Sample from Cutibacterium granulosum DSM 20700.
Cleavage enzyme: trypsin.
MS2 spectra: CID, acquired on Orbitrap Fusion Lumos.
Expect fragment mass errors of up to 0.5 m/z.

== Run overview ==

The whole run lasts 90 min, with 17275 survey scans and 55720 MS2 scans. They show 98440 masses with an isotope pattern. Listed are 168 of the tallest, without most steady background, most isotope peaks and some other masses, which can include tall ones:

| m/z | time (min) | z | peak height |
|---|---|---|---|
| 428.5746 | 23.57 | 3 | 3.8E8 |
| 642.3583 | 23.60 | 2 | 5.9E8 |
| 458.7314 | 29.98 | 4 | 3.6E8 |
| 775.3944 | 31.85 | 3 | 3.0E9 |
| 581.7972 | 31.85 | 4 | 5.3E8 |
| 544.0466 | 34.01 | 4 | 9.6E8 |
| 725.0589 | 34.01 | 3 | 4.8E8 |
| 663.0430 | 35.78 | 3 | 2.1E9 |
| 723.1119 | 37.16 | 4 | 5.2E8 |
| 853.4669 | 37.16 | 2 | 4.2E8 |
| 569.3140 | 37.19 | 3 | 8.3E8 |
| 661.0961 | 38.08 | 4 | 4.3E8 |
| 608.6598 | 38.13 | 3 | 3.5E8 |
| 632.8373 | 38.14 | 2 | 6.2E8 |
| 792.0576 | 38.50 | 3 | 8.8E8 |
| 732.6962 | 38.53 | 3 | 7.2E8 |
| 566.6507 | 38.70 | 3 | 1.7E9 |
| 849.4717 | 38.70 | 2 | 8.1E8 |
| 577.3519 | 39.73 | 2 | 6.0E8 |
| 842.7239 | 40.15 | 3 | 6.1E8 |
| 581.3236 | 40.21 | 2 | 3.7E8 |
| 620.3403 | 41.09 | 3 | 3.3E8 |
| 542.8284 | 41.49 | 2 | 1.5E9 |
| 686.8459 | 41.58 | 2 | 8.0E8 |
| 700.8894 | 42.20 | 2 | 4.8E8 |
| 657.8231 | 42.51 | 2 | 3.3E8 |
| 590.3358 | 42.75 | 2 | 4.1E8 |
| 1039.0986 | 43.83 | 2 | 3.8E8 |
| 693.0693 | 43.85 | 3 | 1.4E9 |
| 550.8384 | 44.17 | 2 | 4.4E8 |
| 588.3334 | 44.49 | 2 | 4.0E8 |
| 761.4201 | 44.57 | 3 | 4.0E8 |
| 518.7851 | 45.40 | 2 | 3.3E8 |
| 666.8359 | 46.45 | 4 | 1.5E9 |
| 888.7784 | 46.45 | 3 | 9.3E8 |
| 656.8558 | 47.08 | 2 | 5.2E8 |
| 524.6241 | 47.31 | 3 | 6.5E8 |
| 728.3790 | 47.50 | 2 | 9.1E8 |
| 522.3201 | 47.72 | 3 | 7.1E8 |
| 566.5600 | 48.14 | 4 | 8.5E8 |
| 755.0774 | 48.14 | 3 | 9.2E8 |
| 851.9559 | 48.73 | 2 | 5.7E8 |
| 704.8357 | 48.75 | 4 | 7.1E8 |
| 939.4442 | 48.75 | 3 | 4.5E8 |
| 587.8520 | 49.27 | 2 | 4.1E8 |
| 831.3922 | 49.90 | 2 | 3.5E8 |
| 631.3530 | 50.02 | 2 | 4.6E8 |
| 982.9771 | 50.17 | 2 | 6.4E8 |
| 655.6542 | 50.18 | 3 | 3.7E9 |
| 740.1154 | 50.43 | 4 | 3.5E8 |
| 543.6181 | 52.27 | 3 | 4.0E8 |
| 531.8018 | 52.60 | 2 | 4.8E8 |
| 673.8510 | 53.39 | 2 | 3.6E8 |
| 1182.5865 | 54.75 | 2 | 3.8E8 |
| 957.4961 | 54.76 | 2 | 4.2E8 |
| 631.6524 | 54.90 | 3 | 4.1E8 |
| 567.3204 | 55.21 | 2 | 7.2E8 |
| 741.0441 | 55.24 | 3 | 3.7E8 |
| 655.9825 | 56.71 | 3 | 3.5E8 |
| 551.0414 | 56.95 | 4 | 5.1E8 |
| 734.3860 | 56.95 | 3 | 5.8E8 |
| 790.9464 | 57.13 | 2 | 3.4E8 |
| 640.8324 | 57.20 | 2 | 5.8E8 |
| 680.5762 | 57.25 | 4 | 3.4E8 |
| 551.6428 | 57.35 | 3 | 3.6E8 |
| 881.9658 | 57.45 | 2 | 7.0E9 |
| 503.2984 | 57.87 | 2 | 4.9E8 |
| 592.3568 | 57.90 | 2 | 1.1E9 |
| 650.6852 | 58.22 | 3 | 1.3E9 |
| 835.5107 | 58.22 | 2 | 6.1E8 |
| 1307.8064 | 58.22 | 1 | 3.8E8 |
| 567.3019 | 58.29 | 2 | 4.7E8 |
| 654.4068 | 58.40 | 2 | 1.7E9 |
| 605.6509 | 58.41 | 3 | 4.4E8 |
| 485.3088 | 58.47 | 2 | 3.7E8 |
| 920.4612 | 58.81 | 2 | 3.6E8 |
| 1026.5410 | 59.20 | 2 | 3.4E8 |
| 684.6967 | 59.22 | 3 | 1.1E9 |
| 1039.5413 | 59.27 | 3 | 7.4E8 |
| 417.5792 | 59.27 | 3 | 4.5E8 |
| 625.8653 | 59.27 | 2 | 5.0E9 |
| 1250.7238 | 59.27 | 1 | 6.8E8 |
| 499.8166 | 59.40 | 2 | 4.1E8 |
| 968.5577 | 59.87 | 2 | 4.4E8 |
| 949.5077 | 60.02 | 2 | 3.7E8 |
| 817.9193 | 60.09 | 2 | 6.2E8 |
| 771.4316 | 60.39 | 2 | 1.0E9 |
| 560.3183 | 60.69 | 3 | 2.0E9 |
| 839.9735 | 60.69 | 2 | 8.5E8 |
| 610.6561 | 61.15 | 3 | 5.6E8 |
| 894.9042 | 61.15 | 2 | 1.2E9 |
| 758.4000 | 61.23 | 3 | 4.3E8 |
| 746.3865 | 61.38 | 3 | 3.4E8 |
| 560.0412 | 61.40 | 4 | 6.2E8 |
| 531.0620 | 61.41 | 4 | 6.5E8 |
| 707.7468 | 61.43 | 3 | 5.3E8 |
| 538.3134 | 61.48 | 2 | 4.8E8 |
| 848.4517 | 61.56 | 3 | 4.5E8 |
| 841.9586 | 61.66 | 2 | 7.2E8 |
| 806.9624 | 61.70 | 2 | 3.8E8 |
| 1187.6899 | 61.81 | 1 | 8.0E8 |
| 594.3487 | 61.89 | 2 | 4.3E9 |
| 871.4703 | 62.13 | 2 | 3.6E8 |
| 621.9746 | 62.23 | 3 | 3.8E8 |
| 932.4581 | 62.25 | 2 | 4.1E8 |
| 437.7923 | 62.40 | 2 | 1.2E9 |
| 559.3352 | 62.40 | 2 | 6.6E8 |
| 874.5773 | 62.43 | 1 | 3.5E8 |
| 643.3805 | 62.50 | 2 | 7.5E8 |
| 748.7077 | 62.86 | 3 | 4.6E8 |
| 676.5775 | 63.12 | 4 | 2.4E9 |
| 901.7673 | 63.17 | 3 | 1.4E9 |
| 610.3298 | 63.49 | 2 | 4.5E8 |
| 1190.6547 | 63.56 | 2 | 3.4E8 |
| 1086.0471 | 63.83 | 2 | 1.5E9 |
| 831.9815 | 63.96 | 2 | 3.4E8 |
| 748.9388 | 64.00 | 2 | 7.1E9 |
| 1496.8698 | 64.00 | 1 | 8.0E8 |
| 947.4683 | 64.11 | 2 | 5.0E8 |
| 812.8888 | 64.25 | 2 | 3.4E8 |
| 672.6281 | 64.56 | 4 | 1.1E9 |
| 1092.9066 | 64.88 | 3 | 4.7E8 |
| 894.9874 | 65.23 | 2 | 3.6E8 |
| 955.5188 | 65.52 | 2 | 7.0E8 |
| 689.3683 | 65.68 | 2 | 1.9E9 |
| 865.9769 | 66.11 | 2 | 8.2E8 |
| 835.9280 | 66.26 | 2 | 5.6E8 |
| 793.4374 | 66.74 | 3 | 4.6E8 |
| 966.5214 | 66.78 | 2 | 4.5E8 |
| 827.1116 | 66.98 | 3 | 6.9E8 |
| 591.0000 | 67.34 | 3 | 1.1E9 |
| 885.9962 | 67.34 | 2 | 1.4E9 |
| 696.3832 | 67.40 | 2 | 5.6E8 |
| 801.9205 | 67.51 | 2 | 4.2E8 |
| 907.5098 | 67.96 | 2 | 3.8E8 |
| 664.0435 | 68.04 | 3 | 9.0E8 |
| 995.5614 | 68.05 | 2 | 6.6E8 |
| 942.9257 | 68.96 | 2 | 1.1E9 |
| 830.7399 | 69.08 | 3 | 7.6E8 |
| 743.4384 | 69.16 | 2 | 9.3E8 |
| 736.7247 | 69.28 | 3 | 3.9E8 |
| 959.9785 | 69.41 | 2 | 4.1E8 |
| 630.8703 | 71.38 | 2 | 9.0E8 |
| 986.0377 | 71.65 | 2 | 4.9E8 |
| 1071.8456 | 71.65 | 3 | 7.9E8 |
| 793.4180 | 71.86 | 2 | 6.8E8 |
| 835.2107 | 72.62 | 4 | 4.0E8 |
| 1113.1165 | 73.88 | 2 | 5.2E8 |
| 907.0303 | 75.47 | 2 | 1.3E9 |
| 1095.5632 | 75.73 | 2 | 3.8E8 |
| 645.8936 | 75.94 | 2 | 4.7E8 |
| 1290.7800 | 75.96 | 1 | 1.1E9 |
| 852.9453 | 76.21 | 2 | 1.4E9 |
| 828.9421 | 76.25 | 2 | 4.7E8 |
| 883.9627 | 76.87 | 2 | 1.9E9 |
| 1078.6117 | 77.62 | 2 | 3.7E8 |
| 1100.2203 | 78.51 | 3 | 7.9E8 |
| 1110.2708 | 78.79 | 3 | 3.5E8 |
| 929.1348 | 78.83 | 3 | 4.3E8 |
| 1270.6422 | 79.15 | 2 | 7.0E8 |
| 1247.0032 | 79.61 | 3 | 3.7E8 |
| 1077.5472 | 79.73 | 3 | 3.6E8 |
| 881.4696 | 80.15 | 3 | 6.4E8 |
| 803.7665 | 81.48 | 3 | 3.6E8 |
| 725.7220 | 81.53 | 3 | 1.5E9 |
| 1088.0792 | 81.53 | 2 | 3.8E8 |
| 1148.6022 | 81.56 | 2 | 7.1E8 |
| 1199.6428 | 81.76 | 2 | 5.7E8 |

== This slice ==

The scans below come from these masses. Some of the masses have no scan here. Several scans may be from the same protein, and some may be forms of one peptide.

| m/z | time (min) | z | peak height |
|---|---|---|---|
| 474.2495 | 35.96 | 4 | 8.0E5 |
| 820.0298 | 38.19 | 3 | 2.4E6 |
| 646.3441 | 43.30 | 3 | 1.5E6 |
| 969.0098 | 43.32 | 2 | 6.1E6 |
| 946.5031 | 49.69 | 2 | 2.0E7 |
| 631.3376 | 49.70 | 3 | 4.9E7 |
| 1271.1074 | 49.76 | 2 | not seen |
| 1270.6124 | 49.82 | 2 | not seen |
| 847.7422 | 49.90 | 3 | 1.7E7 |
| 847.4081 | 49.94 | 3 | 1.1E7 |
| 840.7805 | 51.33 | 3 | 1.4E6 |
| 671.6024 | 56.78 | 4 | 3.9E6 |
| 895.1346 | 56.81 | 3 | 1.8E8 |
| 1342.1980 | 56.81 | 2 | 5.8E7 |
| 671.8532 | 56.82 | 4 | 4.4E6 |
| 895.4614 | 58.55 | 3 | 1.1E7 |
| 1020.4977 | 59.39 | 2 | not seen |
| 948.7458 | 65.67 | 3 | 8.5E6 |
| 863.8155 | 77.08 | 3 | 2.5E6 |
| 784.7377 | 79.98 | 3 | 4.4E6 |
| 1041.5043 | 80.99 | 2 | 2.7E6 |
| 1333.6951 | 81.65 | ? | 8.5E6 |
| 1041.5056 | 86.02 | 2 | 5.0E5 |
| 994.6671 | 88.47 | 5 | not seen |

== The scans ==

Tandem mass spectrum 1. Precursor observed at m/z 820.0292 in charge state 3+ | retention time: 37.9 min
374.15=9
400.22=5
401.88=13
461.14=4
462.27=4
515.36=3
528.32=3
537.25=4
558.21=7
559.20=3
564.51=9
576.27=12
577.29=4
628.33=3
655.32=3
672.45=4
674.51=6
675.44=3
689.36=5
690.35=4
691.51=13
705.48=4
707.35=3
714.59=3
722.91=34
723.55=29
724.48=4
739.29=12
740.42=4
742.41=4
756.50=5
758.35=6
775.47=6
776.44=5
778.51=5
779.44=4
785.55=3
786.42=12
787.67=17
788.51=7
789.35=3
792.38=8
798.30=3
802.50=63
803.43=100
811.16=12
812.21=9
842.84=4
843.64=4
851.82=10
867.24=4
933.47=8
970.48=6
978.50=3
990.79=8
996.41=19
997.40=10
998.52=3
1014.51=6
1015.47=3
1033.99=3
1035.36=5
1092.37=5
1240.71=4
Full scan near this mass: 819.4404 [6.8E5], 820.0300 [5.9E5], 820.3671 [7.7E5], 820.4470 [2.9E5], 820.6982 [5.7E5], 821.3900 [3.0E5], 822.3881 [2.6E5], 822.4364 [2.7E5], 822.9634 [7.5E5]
Rank 1: EFDSDYQEPGYGGPNPPAGPAHR (prob. 90%)
Fragment matches: 802.50 y(8); 722.91 y(15)++; 996.41 b(8)-H2O or y(10)-NH3; 787.67 y(16)++; 401.88 y(8)++; 739.29 b(6)-H2O; 576.27 b(5)-H2O; 851.82 y(17)++; 374.15 b(3)-H2O; 564.51 y(12)++; 674.51 y(14)++; 1014.51 b(8); 537.25 y(5); 577.29 b(5)-H2O isotope; 740.42 b(6)-H2O isotope; 705.48 y(7); 461.14 b(4)-H2O; 1033.99 y(20)++; 1015.47 b(8) isotope

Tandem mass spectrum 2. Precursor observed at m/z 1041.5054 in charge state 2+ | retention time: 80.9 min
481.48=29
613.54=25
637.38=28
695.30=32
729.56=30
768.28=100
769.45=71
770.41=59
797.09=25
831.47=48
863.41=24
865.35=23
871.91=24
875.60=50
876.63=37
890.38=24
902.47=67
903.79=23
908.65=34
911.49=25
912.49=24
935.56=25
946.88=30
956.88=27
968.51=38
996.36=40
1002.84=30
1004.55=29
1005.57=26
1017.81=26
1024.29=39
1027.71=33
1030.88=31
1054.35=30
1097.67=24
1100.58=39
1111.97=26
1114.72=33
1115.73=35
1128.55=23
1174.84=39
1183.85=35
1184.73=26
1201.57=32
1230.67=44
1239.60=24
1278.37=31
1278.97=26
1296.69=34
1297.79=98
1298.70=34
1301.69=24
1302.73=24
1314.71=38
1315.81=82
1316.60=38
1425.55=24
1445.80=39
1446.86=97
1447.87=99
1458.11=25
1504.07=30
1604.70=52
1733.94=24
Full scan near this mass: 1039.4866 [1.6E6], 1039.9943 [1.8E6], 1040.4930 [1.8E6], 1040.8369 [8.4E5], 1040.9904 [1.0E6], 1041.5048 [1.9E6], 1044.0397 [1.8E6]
Rank 1: FAIHTSALDSASIMGTFQQG (prob. 90%)
Fragment matches: 768.28 y(7); 1445.80 b(14); 1314.71 b(13); 968.51 y(9); 1296.69 b(13)-H2O; 1114.72 b(11); 1201.57 b(12); 637.38 y(6); 1733.94 y(17)-NH3 or b(17)-NH3; 863.41 y(8)-H2O; 1425.55 y(14)

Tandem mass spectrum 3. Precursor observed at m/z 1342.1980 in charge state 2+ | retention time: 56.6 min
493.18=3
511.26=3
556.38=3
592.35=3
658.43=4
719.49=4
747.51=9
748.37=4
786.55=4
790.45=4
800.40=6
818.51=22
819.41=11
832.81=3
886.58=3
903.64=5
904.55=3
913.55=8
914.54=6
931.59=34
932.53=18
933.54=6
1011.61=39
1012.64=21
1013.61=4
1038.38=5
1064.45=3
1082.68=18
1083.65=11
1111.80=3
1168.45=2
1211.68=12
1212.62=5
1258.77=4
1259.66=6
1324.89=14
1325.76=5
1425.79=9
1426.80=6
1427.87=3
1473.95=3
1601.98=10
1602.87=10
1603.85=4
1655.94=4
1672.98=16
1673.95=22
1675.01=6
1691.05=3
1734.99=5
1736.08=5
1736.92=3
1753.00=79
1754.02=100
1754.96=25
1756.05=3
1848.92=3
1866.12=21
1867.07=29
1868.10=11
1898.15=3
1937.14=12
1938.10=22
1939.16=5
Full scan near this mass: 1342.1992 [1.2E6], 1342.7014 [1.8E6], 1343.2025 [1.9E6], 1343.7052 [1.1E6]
Rank 1: YVFTVHALPTETLEAPQGAANVQAR (prob. 99%)
Fragment matches: 1754.02 y(17) isotope; 1753.00 y(17); 1011.61 y(10); 931.59 b(8); 1867.07 y(18) isotope; 818.51 b(7); 1938.10 b(18)-NH3; 1866.12 y(18); 1012.64 y(10) isotope; 932.53 b(8) isotope; 1082.68 y(11); 1672.98 b(15); 1324.89 y(13); 1211.68 y(12); 1937.14 y(19); 819.41 b(7) isotope; 1083.65 y(11) isotope; 1602.87 b(14) isotope; 1601.98 b(14); 747.51 b(6); 1425.79 y(14); 913.55 b(8)-H2O; 1426.80 y(14) isotope; 800.40 b(7)-H2O; 1939.16 b(18)-NH3 isotope; 1212.62 y(12) isotope; 1325.76 y(13) isotope; 903.64 a(8); 1736.08 y(17)-H2O isotope; 1734.99 y(17)-H2O; 719.49 a(6); 1258.77 b(11); 658.43 y(6); 790.45 a(7); 786.55 y(8); 748.37 b(6) isotope; 1655.94 y(16); 1111.80 b(10)-H2O; 511.26 b(4); 592.35 b(5)-H2O; 1898.15 b(17)

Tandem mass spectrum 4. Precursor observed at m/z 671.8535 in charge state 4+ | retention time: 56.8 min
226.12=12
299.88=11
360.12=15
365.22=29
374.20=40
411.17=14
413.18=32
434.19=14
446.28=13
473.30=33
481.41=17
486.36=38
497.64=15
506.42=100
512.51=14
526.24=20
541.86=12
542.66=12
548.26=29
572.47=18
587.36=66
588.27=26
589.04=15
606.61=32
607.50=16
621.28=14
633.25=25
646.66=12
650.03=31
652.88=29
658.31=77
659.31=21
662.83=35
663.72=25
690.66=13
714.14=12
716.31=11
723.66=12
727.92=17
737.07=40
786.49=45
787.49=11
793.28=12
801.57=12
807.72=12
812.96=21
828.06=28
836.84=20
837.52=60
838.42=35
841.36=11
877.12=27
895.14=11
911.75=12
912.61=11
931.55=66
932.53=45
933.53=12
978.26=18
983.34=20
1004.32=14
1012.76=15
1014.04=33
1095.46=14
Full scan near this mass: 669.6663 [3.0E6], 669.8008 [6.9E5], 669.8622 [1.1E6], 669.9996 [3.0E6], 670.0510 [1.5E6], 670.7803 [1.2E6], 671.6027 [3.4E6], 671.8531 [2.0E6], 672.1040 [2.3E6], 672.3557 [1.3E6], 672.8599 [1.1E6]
Rank 1: YVFTVHALPTETLEAPQGAANVQAR selected as M+1 (prob. 99%)
Fragment matches: 506.42 y(10)++; 658.31 y(6); 931.55 b(8); 587.36 y(5); 932.53 b(8) isotope; 786.49 y(8); 737.07 b(13)++; 374.20 y(3); 662.83 y(13)++; 473.30 y(4); 606.61 y(12)++; 365.22 y(7)++ or b(6)-H2O++; 828.06 b(15)-H2O++; 877.12 y(17)++; 588.27 y(5) isotope; 659.31 y(6) isotope; 978.26 b(18)++; 727.92 b(13)-H2O++; 541.86 y(11)++; 801.57 b(14)++; 787.49 y(8) isotope

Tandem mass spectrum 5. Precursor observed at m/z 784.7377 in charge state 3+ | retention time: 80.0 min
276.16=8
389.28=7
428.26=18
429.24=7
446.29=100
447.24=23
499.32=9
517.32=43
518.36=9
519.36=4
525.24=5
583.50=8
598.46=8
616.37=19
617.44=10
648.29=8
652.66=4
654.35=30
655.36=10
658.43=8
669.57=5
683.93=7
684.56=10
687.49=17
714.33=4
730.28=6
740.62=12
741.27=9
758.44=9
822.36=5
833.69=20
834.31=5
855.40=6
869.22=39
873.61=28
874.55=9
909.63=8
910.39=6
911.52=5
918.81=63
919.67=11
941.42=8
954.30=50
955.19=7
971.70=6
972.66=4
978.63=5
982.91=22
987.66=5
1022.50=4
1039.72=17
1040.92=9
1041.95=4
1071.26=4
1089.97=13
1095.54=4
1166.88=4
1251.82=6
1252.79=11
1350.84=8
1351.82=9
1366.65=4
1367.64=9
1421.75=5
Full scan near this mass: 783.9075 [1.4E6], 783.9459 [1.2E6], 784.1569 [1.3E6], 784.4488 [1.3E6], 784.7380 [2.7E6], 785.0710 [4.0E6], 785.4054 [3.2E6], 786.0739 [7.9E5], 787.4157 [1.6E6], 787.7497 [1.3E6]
Rank 1: no peptide assigned

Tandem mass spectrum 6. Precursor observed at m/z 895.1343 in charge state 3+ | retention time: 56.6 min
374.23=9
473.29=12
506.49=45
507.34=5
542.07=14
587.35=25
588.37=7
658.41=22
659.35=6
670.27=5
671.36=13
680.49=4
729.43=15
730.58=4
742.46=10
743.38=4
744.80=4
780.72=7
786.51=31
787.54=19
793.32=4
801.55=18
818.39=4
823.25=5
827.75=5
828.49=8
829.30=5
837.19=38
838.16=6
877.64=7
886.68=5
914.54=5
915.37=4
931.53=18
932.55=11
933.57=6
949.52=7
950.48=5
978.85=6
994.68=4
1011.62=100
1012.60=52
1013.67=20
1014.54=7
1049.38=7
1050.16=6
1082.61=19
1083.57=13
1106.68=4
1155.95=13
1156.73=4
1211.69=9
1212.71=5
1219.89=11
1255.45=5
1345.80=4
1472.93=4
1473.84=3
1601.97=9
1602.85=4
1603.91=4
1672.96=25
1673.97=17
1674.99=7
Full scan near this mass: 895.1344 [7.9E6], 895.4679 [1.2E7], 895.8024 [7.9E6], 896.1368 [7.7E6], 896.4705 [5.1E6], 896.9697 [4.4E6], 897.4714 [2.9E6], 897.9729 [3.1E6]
The same neutral mass as scan 3, in a different charge state and at about the same time. Shared peaks include scan 3's b(8), b(14), b(15), y(6), y(8), y(10), y(11) and y(12).
Rank 1: YVFTVHALPTETLEAPQGAANVQAR (prob. 99%)
Fragment matches: 1011.62 y(10); 1012.60 y(10) isotope; 506.49 y(10)++; 837.19 b(15)++; 786.51 y(8); 1672.96 b(15); 587.35 y(5); 658.41 y(6); 1082.61 y(11); 787.54 y(8) isotope; 931.53 b(8); 801.55 b(14)++; 1673.97 b(15) isotope; 729.43 y(7); 542.07 y(11)++; 1083.57 y(11) isotope; 671.36 b(12)-H2O++; 1155.95 b(22)++; 473.29 y(4); 932.55 b(8) isotope; 1219.89 b(23)++; 374.23 y(3); 1211.69 y(12); 1601.97 b(14); 828.49 y(16)++; 588.37 y(5) isotope; 1049.38 b(20)++; 949.52 b(17)++; 659.35 y(6) isotope; 914.54 y(9); 1212.71 y(12) isotope; 1255.45 b(24)++; 1472.93 b(13); 680.49 b(12)++; 1602.85 b(14) isotope; 818.39 b(7); 730.58 y(7) isotope; 915.37 y(9) isotope; 1473.84 b(13) isotope

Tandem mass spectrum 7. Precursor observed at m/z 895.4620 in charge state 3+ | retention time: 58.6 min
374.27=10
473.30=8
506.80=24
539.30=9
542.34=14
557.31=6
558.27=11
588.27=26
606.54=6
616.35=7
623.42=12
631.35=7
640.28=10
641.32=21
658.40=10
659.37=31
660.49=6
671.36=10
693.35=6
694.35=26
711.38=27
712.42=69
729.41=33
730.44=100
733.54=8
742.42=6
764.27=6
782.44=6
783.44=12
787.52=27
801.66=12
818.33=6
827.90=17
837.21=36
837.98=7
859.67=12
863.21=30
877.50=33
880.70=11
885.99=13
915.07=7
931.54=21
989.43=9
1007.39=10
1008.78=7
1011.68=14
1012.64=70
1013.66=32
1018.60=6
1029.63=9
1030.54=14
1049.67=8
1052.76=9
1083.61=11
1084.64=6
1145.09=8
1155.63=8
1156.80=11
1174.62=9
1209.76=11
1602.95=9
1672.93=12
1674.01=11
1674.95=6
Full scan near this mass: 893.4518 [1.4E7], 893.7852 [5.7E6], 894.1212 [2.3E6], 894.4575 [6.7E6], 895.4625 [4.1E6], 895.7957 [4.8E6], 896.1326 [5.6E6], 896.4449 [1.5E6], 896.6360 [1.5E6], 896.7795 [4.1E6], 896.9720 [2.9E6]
Relative to scan 3, this peptide measures about 0.98 Da heavier. Shared peaks include that scan's b(7), b(8) and b(15).
Rank 1: YVFTVHALPTETLEAPQGAAN(deam)VQAR (prob. 85%) / YVFTVHALPTETLEAPQGAANVQ(deam)AR (prob. 10%)
Fragment matches for the first candidate: 730.44 y(7); 1012.64 y(10); 712.42 y(7)-H2O; 837.21 b(15)++; 877.50 y(17)++; 729.41 b(6)-H2O; 659.37 y(6); 787.52 y(8); 588.27 y(5); 506.80 y(10)++; 641.32 y(6)-H2O; 931.54 b(8); 827.90 b(15)-H2O++; 542.34 y(11)++; 801.66 b(14)++; 1672.93 b(15); 1674.01 b(15) isotope; 1083.61 y(11); 374.27 y(3); 671.36 b(12)-H2O++; 473.30 y(4); 660.49 y(6) isotope; 1084.64 y(11) isotope; 818.33 b(7)

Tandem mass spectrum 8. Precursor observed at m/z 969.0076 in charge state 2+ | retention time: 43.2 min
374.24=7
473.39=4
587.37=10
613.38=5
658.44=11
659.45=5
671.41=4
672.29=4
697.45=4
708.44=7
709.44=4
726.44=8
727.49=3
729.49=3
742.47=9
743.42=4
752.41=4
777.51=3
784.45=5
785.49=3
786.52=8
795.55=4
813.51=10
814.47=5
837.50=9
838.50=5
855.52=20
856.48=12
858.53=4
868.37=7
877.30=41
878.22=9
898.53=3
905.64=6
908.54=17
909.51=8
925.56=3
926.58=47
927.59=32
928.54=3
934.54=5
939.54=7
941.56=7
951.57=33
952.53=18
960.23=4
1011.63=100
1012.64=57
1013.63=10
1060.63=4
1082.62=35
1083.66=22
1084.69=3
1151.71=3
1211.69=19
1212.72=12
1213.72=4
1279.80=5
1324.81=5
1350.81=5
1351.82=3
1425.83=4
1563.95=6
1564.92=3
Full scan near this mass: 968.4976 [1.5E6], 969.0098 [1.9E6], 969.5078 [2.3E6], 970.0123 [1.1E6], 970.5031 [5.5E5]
Relative to scan 6, the neutral mass is about 746.38 Da lighter. Recurring here: that scan's y(4), y(5), y(6), y(7), y(8), y(10), y(11) and y(12). Moved by the same mass: scan 6's b(13) to 726.44 (b(7) here), b(14) to 855.52 (b(8) here), b(15) to 926.58 (b(9) here).
Rank 1: ALPTETLEAPQGAANVQAR (prob. 99%)
Fragment matches: 1011.63 y(10); 1012.64 y(10) isotope; 926.58 b(9); 877.30 y(17)++; 1082.62 y(11); 927.59 b(9) isotope; 1083.66 y(11) isotope; 855.52 b(8); 1211.69 y(12); 908.54 b(9)-H2O; 856.48 b(8) isotope; 1212.72 y(12) isotope; 658.44 y(6); 587.37 y(5); 837.50 b(8)-H2O; 909.51 b(9)-H2O isotope; 786.52 y(8); 726.44 b(7); 708.44 b(7)-H2O; 374.24 y(3); 1563.95 b(16); 659.45 y(6) isotope; 1279.80 b(13); 1350.81 b(14); 613.38 b(6); 1324.81 y(13); 1425.83 y(14); 473.39 y(4); 960.23 p-H2O++; 1564.92 b(16) isotope; 727.49 b(7) isotope; 729.49 y(7); 898.53 a(9); 1351.82 b(14) isotope; 1151.71 b(11)

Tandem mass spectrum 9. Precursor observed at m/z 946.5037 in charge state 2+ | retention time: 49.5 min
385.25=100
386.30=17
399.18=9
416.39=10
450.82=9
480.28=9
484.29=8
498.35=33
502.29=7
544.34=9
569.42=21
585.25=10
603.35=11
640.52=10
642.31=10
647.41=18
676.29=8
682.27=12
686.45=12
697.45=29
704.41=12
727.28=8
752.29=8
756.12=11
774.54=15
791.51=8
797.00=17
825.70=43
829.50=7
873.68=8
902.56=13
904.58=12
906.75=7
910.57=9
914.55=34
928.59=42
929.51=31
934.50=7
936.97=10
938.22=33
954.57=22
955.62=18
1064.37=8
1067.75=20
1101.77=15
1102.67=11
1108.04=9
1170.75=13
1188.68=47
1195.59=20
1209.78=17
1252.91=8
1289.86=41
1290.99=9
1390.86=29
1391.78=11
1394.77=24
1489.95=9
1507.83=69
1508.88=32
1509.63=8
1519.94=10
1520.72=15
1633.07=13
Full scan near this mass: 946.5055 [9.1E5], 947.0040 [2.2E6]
Rank 1: MKLETTSFEQGAAIPLR (prob. 99%)
Fragment matches: 385.25 y(3); 1507.83 b(14); 1188.68 y(11); 825.70 y(8); 1289.86 y(12); 498.35 y(4); 1508.88 b(14) isotope; 697.45 y(7); 1390.86 y(13); 1394.77 b(13); 954.57 y(9); 569.42 y(5); 1195.59 b(10); 386.30 y(3) isotope; 774.54 b(7)-NH3; 1101.77 y(10); 1170.75 y(11)-H2O; 686.45 b(6)-H2O; 704.41 b(6); 1102.67 y(10) isotope; 603.35 b(5); 1391.78 y(13) isotope; 1519.94 y(14); 640.52 y(6); 1290.99 y(12) isotope; 480.28 y(4)-H2O; 484.29 b(4)-H2O; 676.29 a(6); 791.51 b(7); 502.29 b(4)

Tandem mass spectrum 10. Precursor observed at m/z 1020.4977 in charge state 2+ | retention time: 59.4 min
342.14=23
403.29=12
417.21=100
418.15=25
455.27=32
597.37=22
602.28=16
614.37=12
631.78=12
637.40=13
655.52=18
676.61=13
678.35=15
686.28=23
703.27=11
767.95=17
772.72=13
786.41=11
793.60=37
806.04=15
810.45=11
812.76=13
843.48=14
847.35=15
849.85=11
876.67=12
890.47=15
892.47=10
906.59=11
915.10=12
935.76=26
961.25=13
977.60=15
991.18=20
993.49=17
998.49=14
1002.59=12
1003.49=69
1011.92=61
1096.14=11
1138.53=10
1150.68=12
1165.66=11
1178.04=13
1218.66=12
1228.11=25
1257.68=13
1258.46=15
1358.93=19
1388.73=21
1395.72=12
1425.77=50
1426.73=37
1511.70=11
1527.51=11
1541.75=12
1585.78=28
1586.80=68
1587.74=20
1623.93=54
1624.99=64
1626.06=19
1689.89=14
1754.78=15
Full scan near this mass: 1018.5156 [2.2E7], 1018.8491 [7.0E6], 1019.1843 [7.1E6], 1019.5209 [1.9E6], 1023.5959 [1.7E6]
Rank 1: IVEIPTPFRGEDAPTPEDG (prob. 90%)
Fragment matches: 417.21 y(4); 1624.99 b(15) isotope; 1011.92 p-H2O++; 1623.93 b(15); 1425.77 b(13); 793.60 y(15)++; 1426.73 b(13) isotope; 455.27 b(4); 1585.78 y(15); 418.15 y(4) isotope; 686.28 y(7); 342.14 b(3); 597.37 y(6)-H2O; 849.85 y(16)++

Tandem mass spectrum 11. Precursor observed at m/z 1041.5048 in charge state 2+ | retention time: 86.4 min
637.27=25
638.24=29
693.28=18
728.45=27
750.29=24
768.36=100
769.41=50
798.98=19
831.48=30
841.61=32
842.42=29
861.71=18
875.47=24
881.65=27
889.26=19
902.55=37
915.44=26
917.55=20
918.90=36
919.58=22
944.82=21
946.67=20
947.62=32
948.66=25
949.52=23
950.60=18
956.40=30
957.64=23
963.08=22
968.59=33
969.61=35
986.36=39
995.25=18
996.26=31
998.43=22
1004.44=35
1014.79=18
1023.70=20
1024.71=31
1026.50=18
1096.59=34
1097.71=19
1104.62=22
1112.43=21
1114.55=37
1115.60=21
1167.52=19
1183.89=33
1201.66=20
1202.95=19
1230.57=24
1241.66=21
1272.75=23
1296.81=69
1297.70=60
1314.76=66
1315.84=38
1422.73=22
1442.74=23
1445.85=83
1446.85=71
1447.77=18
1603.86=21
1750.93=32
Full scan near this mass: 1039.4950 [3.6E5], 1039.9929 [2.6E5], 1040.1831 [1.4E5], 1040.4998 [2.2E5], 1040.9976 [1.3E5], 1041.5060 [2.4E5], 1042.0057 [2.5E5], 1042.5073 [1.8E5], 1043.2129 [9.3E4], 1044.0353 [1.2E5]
Same precursor as scan 2, but 5 min later. Shared peaks include scan 2's b(11), b(12), b(13), b(14), y(6), y(7) and y(9).
Rank 1: FAIHTSALDSASIMGTFQQG (prob. 99%)
Fragment matches: 768.36 y(7); 1445.85 b(14); 1446.85 b(14) isotope; 1296.81 b(13)-H2O; 1314.76 b(13); 1297.70 b(13)-H2O isotope; 769.41 y(7) isotope; 1315.84 b(13) isotope; 1114.55 b(11); 1096.59 b(11)-H2O; 968.59 y(9); 841.61 b(8); 1750.93 y(17); 956.40 b(9); 728.45 b(7); 881.65 y(8); 637.27 y(6); 1115.60 b(11) isotope; 1241.66 y(12); 1603.86 b(16); 1201.66 b(12); 1097.71 b(11)-H2O isotope

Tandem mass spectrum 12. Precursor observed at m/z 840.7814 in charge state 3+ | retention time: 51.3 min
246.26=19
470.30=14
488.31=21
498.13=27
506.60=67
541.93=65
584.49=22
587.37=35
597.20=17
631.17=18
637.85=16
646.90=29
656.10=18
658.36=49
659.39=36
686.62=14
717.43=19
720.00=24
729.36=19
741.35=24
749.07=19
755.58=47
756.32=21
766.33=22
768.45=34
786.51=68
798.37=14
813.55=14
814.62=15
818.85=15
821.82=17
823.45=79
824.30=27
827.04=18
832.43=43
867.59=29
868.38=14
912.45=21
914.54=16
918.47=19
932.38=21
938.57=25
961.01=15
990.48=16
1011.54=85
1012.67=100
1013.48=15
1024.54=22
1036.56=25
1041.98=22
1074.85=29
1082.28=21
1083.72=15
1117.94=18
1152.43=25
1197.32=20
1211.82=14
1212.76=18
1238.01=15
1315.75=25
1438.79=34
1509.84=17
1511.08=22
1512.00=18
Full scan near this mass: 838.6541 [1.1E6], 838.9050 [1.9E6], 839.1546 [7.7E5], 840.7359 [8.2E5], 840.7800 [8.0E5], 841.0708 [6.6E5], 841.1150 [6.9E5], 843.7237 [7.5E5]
Against scan 6, the neutral mass is about 163.06 Da lighter. The peaks in common include that scan's y(5), y(6), y(7), y(8), y(9), y(10), y(10)++ and y(11)++. Shifted by that mass, divided by the ion's charge: scan 6's b(8) to 768.45 (b(7) here), b(14) to 1438.79 (b(13) here), b(14)++ to 720.00 (b(13)++ here), b(15) to 1509.84 (b(14) here), b(15)++ to 755.58 (b(14)++ here).
Rank 1: VFTVHALPTETLEAPQGAANVQAR (prob. 99%)
Fragment matches: 1011.54 y(10); 786.51 y(8); 506.60 y(10)++; 541.93 y(11)++; 658.36 y(6); 755.58 b(14)++; 587.37 y(5); 768.45 b(7); 1438.79 b(13); 938.57 a(9); 720.00 b(13)++; 584.49 b(5); 1024.54 b(20)++; 932.38 b(18)++; 246.26 y(2); 729.36 y(7); 1509.84 b(14); 914.54 y(9)

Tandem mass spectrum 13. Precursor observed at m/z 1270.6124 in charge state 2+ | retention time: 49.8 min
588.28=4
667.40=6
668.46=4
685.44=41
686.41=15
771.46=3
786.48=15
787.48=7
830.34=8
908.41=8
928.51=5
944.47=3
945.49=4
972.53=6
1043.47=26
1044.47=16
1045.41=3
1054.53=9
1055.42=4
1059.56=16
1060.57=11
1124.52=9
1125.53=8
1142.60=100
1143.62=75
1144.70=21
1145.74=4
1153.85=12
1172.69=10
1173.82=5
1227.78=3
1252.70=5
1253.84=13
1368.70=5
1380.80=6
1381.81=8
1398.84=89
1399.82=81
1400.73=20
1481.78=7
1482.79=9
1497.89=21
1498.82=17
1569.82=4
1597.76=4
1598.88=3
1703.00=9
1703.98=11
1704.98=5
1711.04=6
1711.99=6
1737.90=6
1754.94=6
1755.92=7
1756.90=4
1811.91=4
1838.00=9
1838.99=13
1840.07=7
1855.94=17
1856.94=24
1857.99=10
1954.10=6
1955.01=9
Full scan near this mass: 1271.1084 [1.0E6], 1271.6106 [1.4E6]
Rank 1: YAHSGAGGENVVPELSWTPGPEGTK (prob. 99%)
Fragment matches: 1142.60 b(12); 1398.84 y(13); 1399.82 y(13) isotope; 1143.62 b(12) isotope; 685.44 y(7); 1043.47 b(11); 1856.94 b(18) isotope; 1497.89 y(14); 1855.94 b(18); 1498.82 y(14) isotope; 1044.47 b(11) isotope; 1059.56 y(10); 686.41 y(7) isotope; 786.48 y(8); 1838.99 b(18)-NH3; 1153.85 y(23)++; 1060.57 y(10) isotope; 1172.69 y(11); 1838.00 b(18)-H2O; 1124.52 b(12)-H2O; 830.34 b(9); 1381.81 y(13)-NH3; 1481.78 b(15); 787.48 y(8) isotope; 1755.92 b(17) isotope; 667.40 y(7)-H2O; 1380.80 y(13)-H2O; 972.53 y(9); 1711.99 y(16) isotope; 1754.94 b(17); 1954.10 y(19); 1711.04 y(16); 1737.90 b(17)-NH3; 1173.82 y(11) isotope; 928.51 b(18)++; 1368.70 b(14); 588.28 y(6); 944.47 b(10)

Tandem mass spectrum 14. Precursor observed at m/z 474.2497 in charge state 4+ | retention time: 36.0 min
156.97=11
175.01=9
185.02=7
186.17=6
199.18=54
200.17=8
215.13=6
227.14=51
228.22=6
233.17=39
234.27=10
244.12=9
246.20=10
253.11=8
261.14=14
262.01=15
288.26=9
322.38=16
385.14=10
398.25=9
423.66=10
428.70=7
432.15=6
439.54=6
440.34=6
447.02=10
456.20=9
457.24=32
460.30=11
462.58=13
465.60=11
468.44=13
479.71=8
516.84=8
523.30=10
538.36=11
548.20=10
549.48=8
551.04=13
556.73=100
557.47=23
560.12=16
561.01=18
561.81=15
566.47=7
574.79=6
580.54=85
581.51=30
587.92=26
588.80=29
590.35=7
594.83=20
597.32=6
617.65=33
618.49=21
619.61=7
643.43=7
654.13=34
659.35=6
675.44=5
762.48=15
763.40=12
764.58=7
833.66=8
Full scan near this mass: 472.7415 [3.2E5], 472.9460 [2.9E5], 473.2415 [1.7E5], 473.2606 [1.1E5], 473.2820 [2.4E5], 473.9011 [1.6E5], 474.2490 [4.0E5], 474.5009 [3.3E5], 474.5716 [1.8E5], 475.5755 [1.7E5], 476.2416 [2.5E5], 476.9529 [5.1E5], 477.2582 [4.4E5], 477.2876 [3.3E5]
Rank 1: unknown

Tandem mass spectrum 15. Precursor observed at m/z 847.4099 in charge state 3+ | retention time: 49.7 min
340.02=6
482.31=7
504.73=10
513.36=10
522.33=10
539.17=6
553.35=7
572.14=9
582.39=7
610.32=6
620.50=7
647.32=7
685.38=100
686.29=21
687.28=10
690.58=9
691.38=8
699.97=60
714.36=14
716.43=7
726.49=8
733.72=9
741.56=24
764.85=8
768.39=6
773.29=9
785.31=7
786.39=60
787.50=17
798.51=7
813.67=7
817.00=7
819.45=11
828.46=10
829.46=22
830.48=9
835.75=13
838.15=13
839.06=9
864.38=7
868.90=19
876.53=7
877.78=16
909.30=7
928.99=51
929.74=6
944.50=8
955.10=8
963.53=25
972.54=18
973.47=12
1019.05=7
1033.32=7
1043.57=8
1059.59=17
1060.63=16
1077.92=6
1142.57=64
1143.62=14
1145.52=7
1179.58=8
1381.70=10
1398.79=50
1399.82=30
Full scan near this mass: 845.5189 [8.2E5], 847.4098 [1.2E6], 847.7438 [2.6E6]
Same neutral mass as scan 13, in a different charge state and at about the same time. Shared peaks include that scan's b(10), b(11), b(12), y(7), y(8), y(9), y(10) and y(13).
Rank 1: YAHSGAGGENVVPELSWTPGPEGTK (prob. 90%)
Fragment matches: 685.38 y(7); 1142.57 b(12); 786.39 y(8); 699.97 y(13)++; 1398.79 y(13); 1399.82 y(13) isotope; 741.56 b(15)++; 686.29 y(7) isotope; 972.54 y(9); 787.50 y(8) isotope; 1059.59 y(10); 877.78 b(17)++; 1143.62 b(12) isotope; 973.47 y(9) isotope; 522.33 b(11)++; 513.36 y(5)-H2O; 1381.70 y(13)-NH3; 572.14 b(12)++; 944.50 b(10); 1043.57 b(11); 620.50 b(13)++; 768.39 y(8)-H2O

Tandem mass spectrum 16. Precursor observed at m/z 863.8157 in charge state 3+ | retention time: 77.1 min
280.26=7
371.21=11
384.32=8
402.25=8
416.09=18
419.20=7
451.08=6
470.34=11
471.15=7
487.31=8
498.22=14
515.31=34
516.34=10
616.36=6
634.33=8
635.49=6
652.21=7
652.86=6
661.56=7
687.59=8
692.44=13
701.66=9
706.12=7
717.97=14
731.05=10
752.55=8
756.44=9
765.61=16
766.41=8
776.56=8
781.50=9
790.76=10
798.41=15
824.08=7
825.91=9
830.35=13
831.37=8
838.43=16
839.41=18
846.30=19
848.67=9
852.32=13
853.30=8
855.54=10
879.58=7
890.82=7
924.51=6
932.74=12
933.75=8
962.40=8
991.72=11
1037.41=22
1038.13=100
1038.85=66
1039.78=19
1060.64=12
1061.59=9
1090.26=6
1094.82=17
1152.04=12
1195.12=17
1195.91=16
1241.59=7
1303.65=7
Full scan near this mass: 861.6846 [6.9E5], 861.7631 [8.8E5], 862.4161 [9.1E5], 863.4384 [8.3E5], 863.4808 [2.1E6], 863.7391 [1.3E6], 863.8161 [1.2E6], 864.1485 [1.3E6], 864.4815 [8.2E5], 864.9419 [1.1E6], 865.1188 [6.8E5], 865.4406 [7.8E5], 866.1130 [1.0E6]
Rank 1: no reliable match

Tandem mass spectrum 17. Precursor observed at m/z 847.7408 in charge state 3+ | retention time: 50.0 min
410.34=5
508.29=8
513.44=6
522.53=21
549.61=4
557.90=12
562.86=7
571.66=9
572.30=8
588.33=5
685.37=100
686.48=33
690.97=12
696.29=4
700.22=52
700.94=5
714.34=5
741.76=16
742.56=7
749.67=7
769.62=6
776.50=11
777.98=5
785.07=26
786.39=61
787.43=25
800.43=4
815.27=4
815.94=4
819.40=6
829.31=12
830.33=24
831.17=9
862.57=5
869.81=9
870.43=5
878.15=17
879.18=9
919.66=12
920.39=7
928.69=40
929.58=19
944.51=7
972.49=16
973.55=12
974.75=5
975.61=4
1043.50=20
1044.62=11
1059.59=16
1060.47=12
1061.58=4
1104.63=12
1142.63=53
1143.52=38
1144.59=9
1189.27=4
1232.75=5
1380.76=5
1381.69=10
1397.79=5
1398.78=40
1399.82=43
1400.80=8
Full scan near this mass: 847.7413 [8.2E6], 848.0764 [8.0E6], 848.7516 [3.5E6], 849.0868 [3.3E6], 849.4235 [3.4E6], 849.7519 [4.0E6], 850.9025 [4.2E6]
Rank 1: YAHSGAGGENVVPELSWTPGPEGTK selected as M+1 (prob. 90%)
Fragment matches: 685.37 y(7); 786.39 y(8); 1142.63 b(12); 700.22 y(13)++; 1399.82 y(13) isotope; 1398.78 y(13); 928.69 b(18)++; 1143.52 b(12) isotope; 686.48 y(7) isotope; 785.07 b(16)++; 787.43 y(8) isotope; 830.33 b(9); 522.53 b(11)++; 1043.50 b(11); 878.15 b(17)++; 972.49 y(9); 1059.59 y(10); 741.76 b(15)++; 919.66 b(18)-H2O++; 1060.47 y(10) isotope; 973.55 y(9) isotope; 690.97 y(13)-H2O++; 1044.62 b(11) isotope; 1381.69 y(13)-NH3; 571.66 b(12)++; 831.17 b(9) isotope; 944.51 b(10); 749.67 y(14)++; 562.86 b(12)-H2O++; 920.39 y(17)++; 1380.76 y(13)-H2O; 588.33 y(6)

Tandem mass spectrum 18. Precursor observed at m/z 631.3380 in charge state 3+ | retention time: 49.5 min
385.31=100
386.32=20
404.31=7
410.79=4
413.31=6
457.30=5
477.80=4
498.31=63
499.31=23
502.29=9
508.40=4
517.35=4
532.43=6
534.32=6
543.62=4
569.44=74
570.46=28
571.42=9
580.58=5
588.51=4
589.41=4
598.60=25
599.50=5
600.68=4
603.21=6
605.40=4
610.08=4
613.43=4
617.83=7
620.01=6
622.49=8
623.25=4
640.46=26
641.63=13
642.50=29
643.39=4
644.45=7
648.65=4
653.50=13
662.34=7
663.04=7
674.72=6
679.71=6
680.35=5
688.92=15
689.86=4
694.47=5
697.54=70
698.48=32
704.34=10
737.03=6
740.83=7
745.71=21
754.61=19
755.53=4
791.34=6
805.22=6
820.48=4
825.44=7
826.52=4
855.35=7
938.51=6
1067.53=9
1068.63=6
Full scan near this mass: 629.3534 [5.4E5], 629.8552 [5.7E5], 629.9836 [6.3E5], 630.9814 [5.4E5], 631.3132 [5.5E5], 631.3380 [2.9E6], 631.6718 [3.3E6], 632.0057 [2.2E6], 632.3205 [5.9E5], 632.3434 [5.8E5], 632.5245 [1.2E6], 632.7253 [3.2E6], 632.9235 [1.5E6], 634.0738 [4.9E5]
Same neutral mass as scan 9, in a different charge state and at about the same time. Shared peaks include that scan's b(6), b(7), y(3), y(4), y(5), y(6), y(7) and y(8).
Rank 1: MKLETTSFEQGAAIPLR (prob. 99%)
Fragment matches: 385.31 y(3); 569.44 y(5); 697.54 y(7); 498.31 y(4); 698.48 y(7) isotope; 570.46 y(5) isotope; 640.46 y(6); 598.60 b(10)++; 499.31 y(4) isotope; 386.32 y(3) isotope; 754.61 b(14)++; 688.92 b(13)-H2O++; 641.63 y(6) isotope; 653.50 b(12)-H2O++; 704.34 b(6); 1067.53 b(9); 502.29 b(4); 622.49 y(6)-H2O; 825.44 y(8); 662.34 b(12)++; 791.34 b(7); 534.32 b(9)++; 413.31 y(8)++; 1068.63 b(9) isotope; 938.51 b(8); 477.80 y(9)++; 826.52 y(8) isotope

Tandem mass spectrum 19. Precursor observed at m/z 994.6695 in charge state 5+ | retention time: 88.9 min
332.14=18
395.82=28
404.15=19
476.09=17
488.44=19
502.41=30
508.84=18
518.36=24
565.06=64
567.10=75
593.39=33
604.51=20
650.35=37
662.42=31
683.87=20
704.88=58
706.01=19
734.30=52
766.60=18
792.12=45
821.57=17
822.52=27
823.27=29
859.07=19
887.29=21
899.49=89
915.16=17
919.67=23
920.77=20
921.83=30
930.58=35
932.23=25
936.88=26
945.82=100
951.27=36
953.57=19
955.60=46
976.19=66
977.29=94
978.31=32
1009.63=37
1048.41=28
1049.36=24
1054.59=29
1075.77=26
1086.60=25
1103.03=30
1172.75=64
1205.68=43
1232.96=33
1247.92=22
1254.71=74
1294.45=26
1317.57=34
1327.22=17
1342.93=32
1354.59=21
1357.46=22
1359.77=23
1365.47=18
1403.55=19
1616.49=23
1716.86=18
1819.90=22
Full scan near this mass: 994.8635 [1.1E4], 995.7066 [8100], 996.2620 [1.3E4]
Rank 1: not identified

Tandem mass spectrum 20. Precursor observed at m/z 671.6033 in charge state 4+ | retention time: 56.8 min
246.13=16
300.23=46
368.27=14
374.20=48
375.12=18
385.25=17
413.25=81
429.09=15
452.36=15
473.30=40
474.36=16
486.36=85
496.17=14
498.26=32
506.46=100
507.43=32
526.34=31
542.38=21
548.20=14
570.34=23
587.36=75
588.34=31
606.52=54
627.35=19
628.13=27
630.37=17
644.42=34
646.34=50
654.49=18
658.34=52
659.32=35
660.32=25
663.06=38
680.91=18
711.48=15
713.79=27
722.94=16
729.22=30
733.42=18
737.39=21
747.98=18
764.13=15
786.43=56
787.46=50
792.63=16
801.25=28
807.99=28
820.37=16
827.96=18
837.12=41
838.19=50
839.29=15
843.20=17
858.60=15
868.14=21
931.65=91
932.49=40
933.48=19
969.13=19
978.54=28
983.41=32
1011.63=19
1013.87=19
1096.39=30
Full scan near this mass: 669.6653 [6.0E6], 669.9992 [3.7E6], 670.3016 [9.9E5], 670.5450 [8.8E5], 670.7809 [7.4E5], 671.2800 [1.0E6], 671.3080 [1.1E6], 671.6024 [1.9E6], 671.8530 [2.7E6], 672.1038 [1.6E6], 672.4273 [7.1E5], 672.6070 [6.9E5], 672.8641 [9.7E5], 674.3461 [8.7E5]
Same neutral mass as scan 3, at another charge and at about the same time. The peaks in common include scan 3's b(8), y(6), y(8) and y(10).
Rank 1: YVFTVHALPTETLEAPQGAANVQAR (prob. 99%)
Fragment matches: 506.46 y(10)++; 931.65 b(8); 587.36 y(5); 786.43 y(8); 606.52 y(12)++; 658.34 y(6); 374.20 y(3); 837.12 b(15)++; 473.30 y(4); 932.49 b(8) isotope; 663.06 y(13)++; 588.34 y(5) isotope; 570.34 y(5)-NH3; 868.14 y(17)-H2O++; 737.39 b(13)++; 969.13 y(19)++ or b(18)-H2O++; 1013.87 b(19)++; 1011.63 y(10); 246.13 y(2); 792.63 b(14)-H2O++; 474.36 y(4) isotope

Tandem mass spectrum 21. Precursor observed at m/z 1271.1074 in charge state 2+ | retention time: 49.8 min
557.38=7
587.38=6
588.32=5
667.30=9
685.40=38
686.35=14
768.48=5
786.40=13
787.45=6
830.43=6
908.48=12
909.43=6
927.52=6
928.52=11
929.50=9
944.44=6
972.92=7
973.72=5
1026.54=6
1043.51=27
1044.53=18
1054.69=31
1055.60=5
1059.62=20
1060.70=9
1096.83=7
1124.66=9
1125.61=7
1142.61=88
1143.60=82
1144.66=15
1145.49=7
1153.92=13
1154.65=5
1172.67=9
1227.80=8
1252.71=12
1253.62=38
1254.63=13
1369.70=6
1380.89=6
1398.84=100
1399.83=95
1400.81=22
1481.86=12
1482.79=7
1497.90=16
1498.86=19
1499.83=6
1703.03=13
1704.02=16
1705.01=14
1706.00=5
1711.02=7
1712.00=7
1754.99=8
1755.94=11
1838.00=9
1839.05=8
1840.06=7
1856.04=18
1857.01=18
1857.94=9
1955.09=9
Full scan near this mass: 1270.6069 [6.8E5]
Rank 1: YAHSGAGGENVVPELSWTPGPEGTK selected as M+1 (prob. 98%)
Fragment matches: 1398.84 y(13); 1399.83 y(13) isotope; 1142.61 b(12); 685.40 y(7); 1043.51 b(11); 1059.62 y(10); 1857.01 b(18) isotope; 1044.53 b(11) isotope; 1856.04 b(18); 1497.90 y(14); 686.35 y(7) isotope; 786.40 y(8); 1153.92 y(23)++; 1481.86 b(15); 928.52 b(18)++; 1172.67 y(11); 1060.70 y(10) isotope; 1124.66 b(12)-H2O; 1838.00 b(18)-H2O; 1754.99 b(17); 1711.02 y(16); 1712.00 y(16) isotope; 1482.79 b(15) isotope; 927.52 b(10)-NH3; 587.38 b(6); 1380.89 y(13)-H2O; 1026.54 b(11)-NH3; 830.43 b(9); 944.44 b(10); 787.45 y(8) isotope; 1154.65 y(11)-H2O; 768.48 y(8)-H2O

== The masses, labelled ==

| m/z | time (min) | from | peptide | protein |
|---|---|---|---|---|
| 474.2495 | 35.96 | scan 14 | unassigned | - |
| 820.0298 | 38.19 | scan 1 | EFDSDYQEPGYGGPNPPAGPAHR | Phosphatidylethanolamine-binding protein (A0A9X5R3N1) |
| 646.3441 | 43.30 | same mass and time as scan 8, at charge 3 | ALPTETLEAPQGAANVQAR | Phosphatidylethanolamine-binding protein (A0A9X5R3N1) |
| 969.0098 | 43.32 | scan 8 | ALPTETLEAPQGAANVQAR | Phosphatidylethanolamine-binding protein (A0A9X5R3N1) |
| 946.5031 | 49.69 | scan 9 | MKLETTSFEQGAAIPLR | Phosphatidylethanolamine-binding protein (A0A9X5R3N1) |
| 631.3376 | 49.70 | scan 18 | MKLETTSFEQGAAIPLR | Phosphatidylethanolamine-binding protein (A0A9X5R3N1) |
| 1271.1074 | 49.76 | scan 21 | YAHSGAGGENVVPELSWTPGPEGTK selected as M+1 | Phosphatidylethanolamine-binding protein (A0A9X5R3N1) |
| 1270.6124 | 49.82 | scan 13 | YAHSGAGGENVVPELSWTPGPEGTK | Phosphatidylethanolamine-binding protein (A0A9X5R3N1) |
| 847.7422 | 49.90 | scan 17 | YAHSGAGGENVVPELSWTPGPEGTK selected as M+1 | Phosphatidylethanolamine-binding protein (A0A9X5R3N1) |
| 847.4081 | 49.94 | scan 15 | YAHSGAGGENVVPELSWTPGPEGTK | Phosphatidylethanolamine-binding protein (A0A9X5R3N1) |
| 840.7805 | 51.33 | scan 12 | VFTVHALPTETLEAPQGAANVQAR | Phosphatidylethanolamine-binding protein (A0A9X5R3N1) |
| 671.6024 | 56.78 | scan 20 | YVFTVHALPTETLEAPQGAANVQAR | Phosphatidylethanolamine-binding protein (A0A9X5R3N1) |
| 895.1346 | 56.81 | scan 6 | YVFTVHALPTETLEAPQGAANVQAR | Phosphatidylethanolamine-binding protein (A0A9X5R3N1) |
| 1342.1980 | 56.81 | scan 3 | YVFTVHALPTETLEAPQGAANVQAR | Phosphatidylethanolamine-binding protein (A0A9X5R3N1) |
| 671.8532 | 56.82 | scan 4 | YVFTVHALPTETLEAPQGAANVQAR selected as M+1 | Phosphatidylethanolamine-binding protein (A0A9X5R3N1) |
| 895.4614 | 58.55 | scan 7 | YVFTVHALPTETLEAPQGAAN(deam)VQAR (site uncertain) | Phosphatidylethanolamine-binding protein (A0A9X5R3N1) |
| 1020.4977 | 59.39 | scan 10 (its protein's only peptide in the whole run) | IVEIPTPFRGEDAPTPEDG | Hydrolase, NUDIX family protein (U1GJ74) (rests on one peptide) |
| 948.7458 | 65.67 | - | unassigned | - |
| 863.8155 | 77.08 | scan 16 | unassigned | - |
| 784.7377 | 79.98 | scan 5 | unassigned | - |
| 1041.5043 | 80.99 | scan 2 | FAIHTSALDSASIMGTFQQG | Phosphatidylethanolamine-binding protein (A0A9X5R3N1) |
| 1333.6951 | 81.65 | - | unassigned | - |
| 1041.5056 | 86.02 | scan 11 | FAIHTSALDSASIMGTFQQG | Phosphatidylethanolamine-binding protein (A0A9X5R3N1) |
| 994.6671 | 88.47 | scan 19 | unassigned | - |

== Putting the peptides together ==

- Scans 1, 2, 3, 4, 6, 7, 8, 9, 11, 12, 13, 15, 17, 18, 20 and 21: 7 peptides of Phosphatidylethanolamine-binding protein (L860_06590, A0A9X5R3N1). These scans cover residues 1-42 and 86-153 of its 153 residues.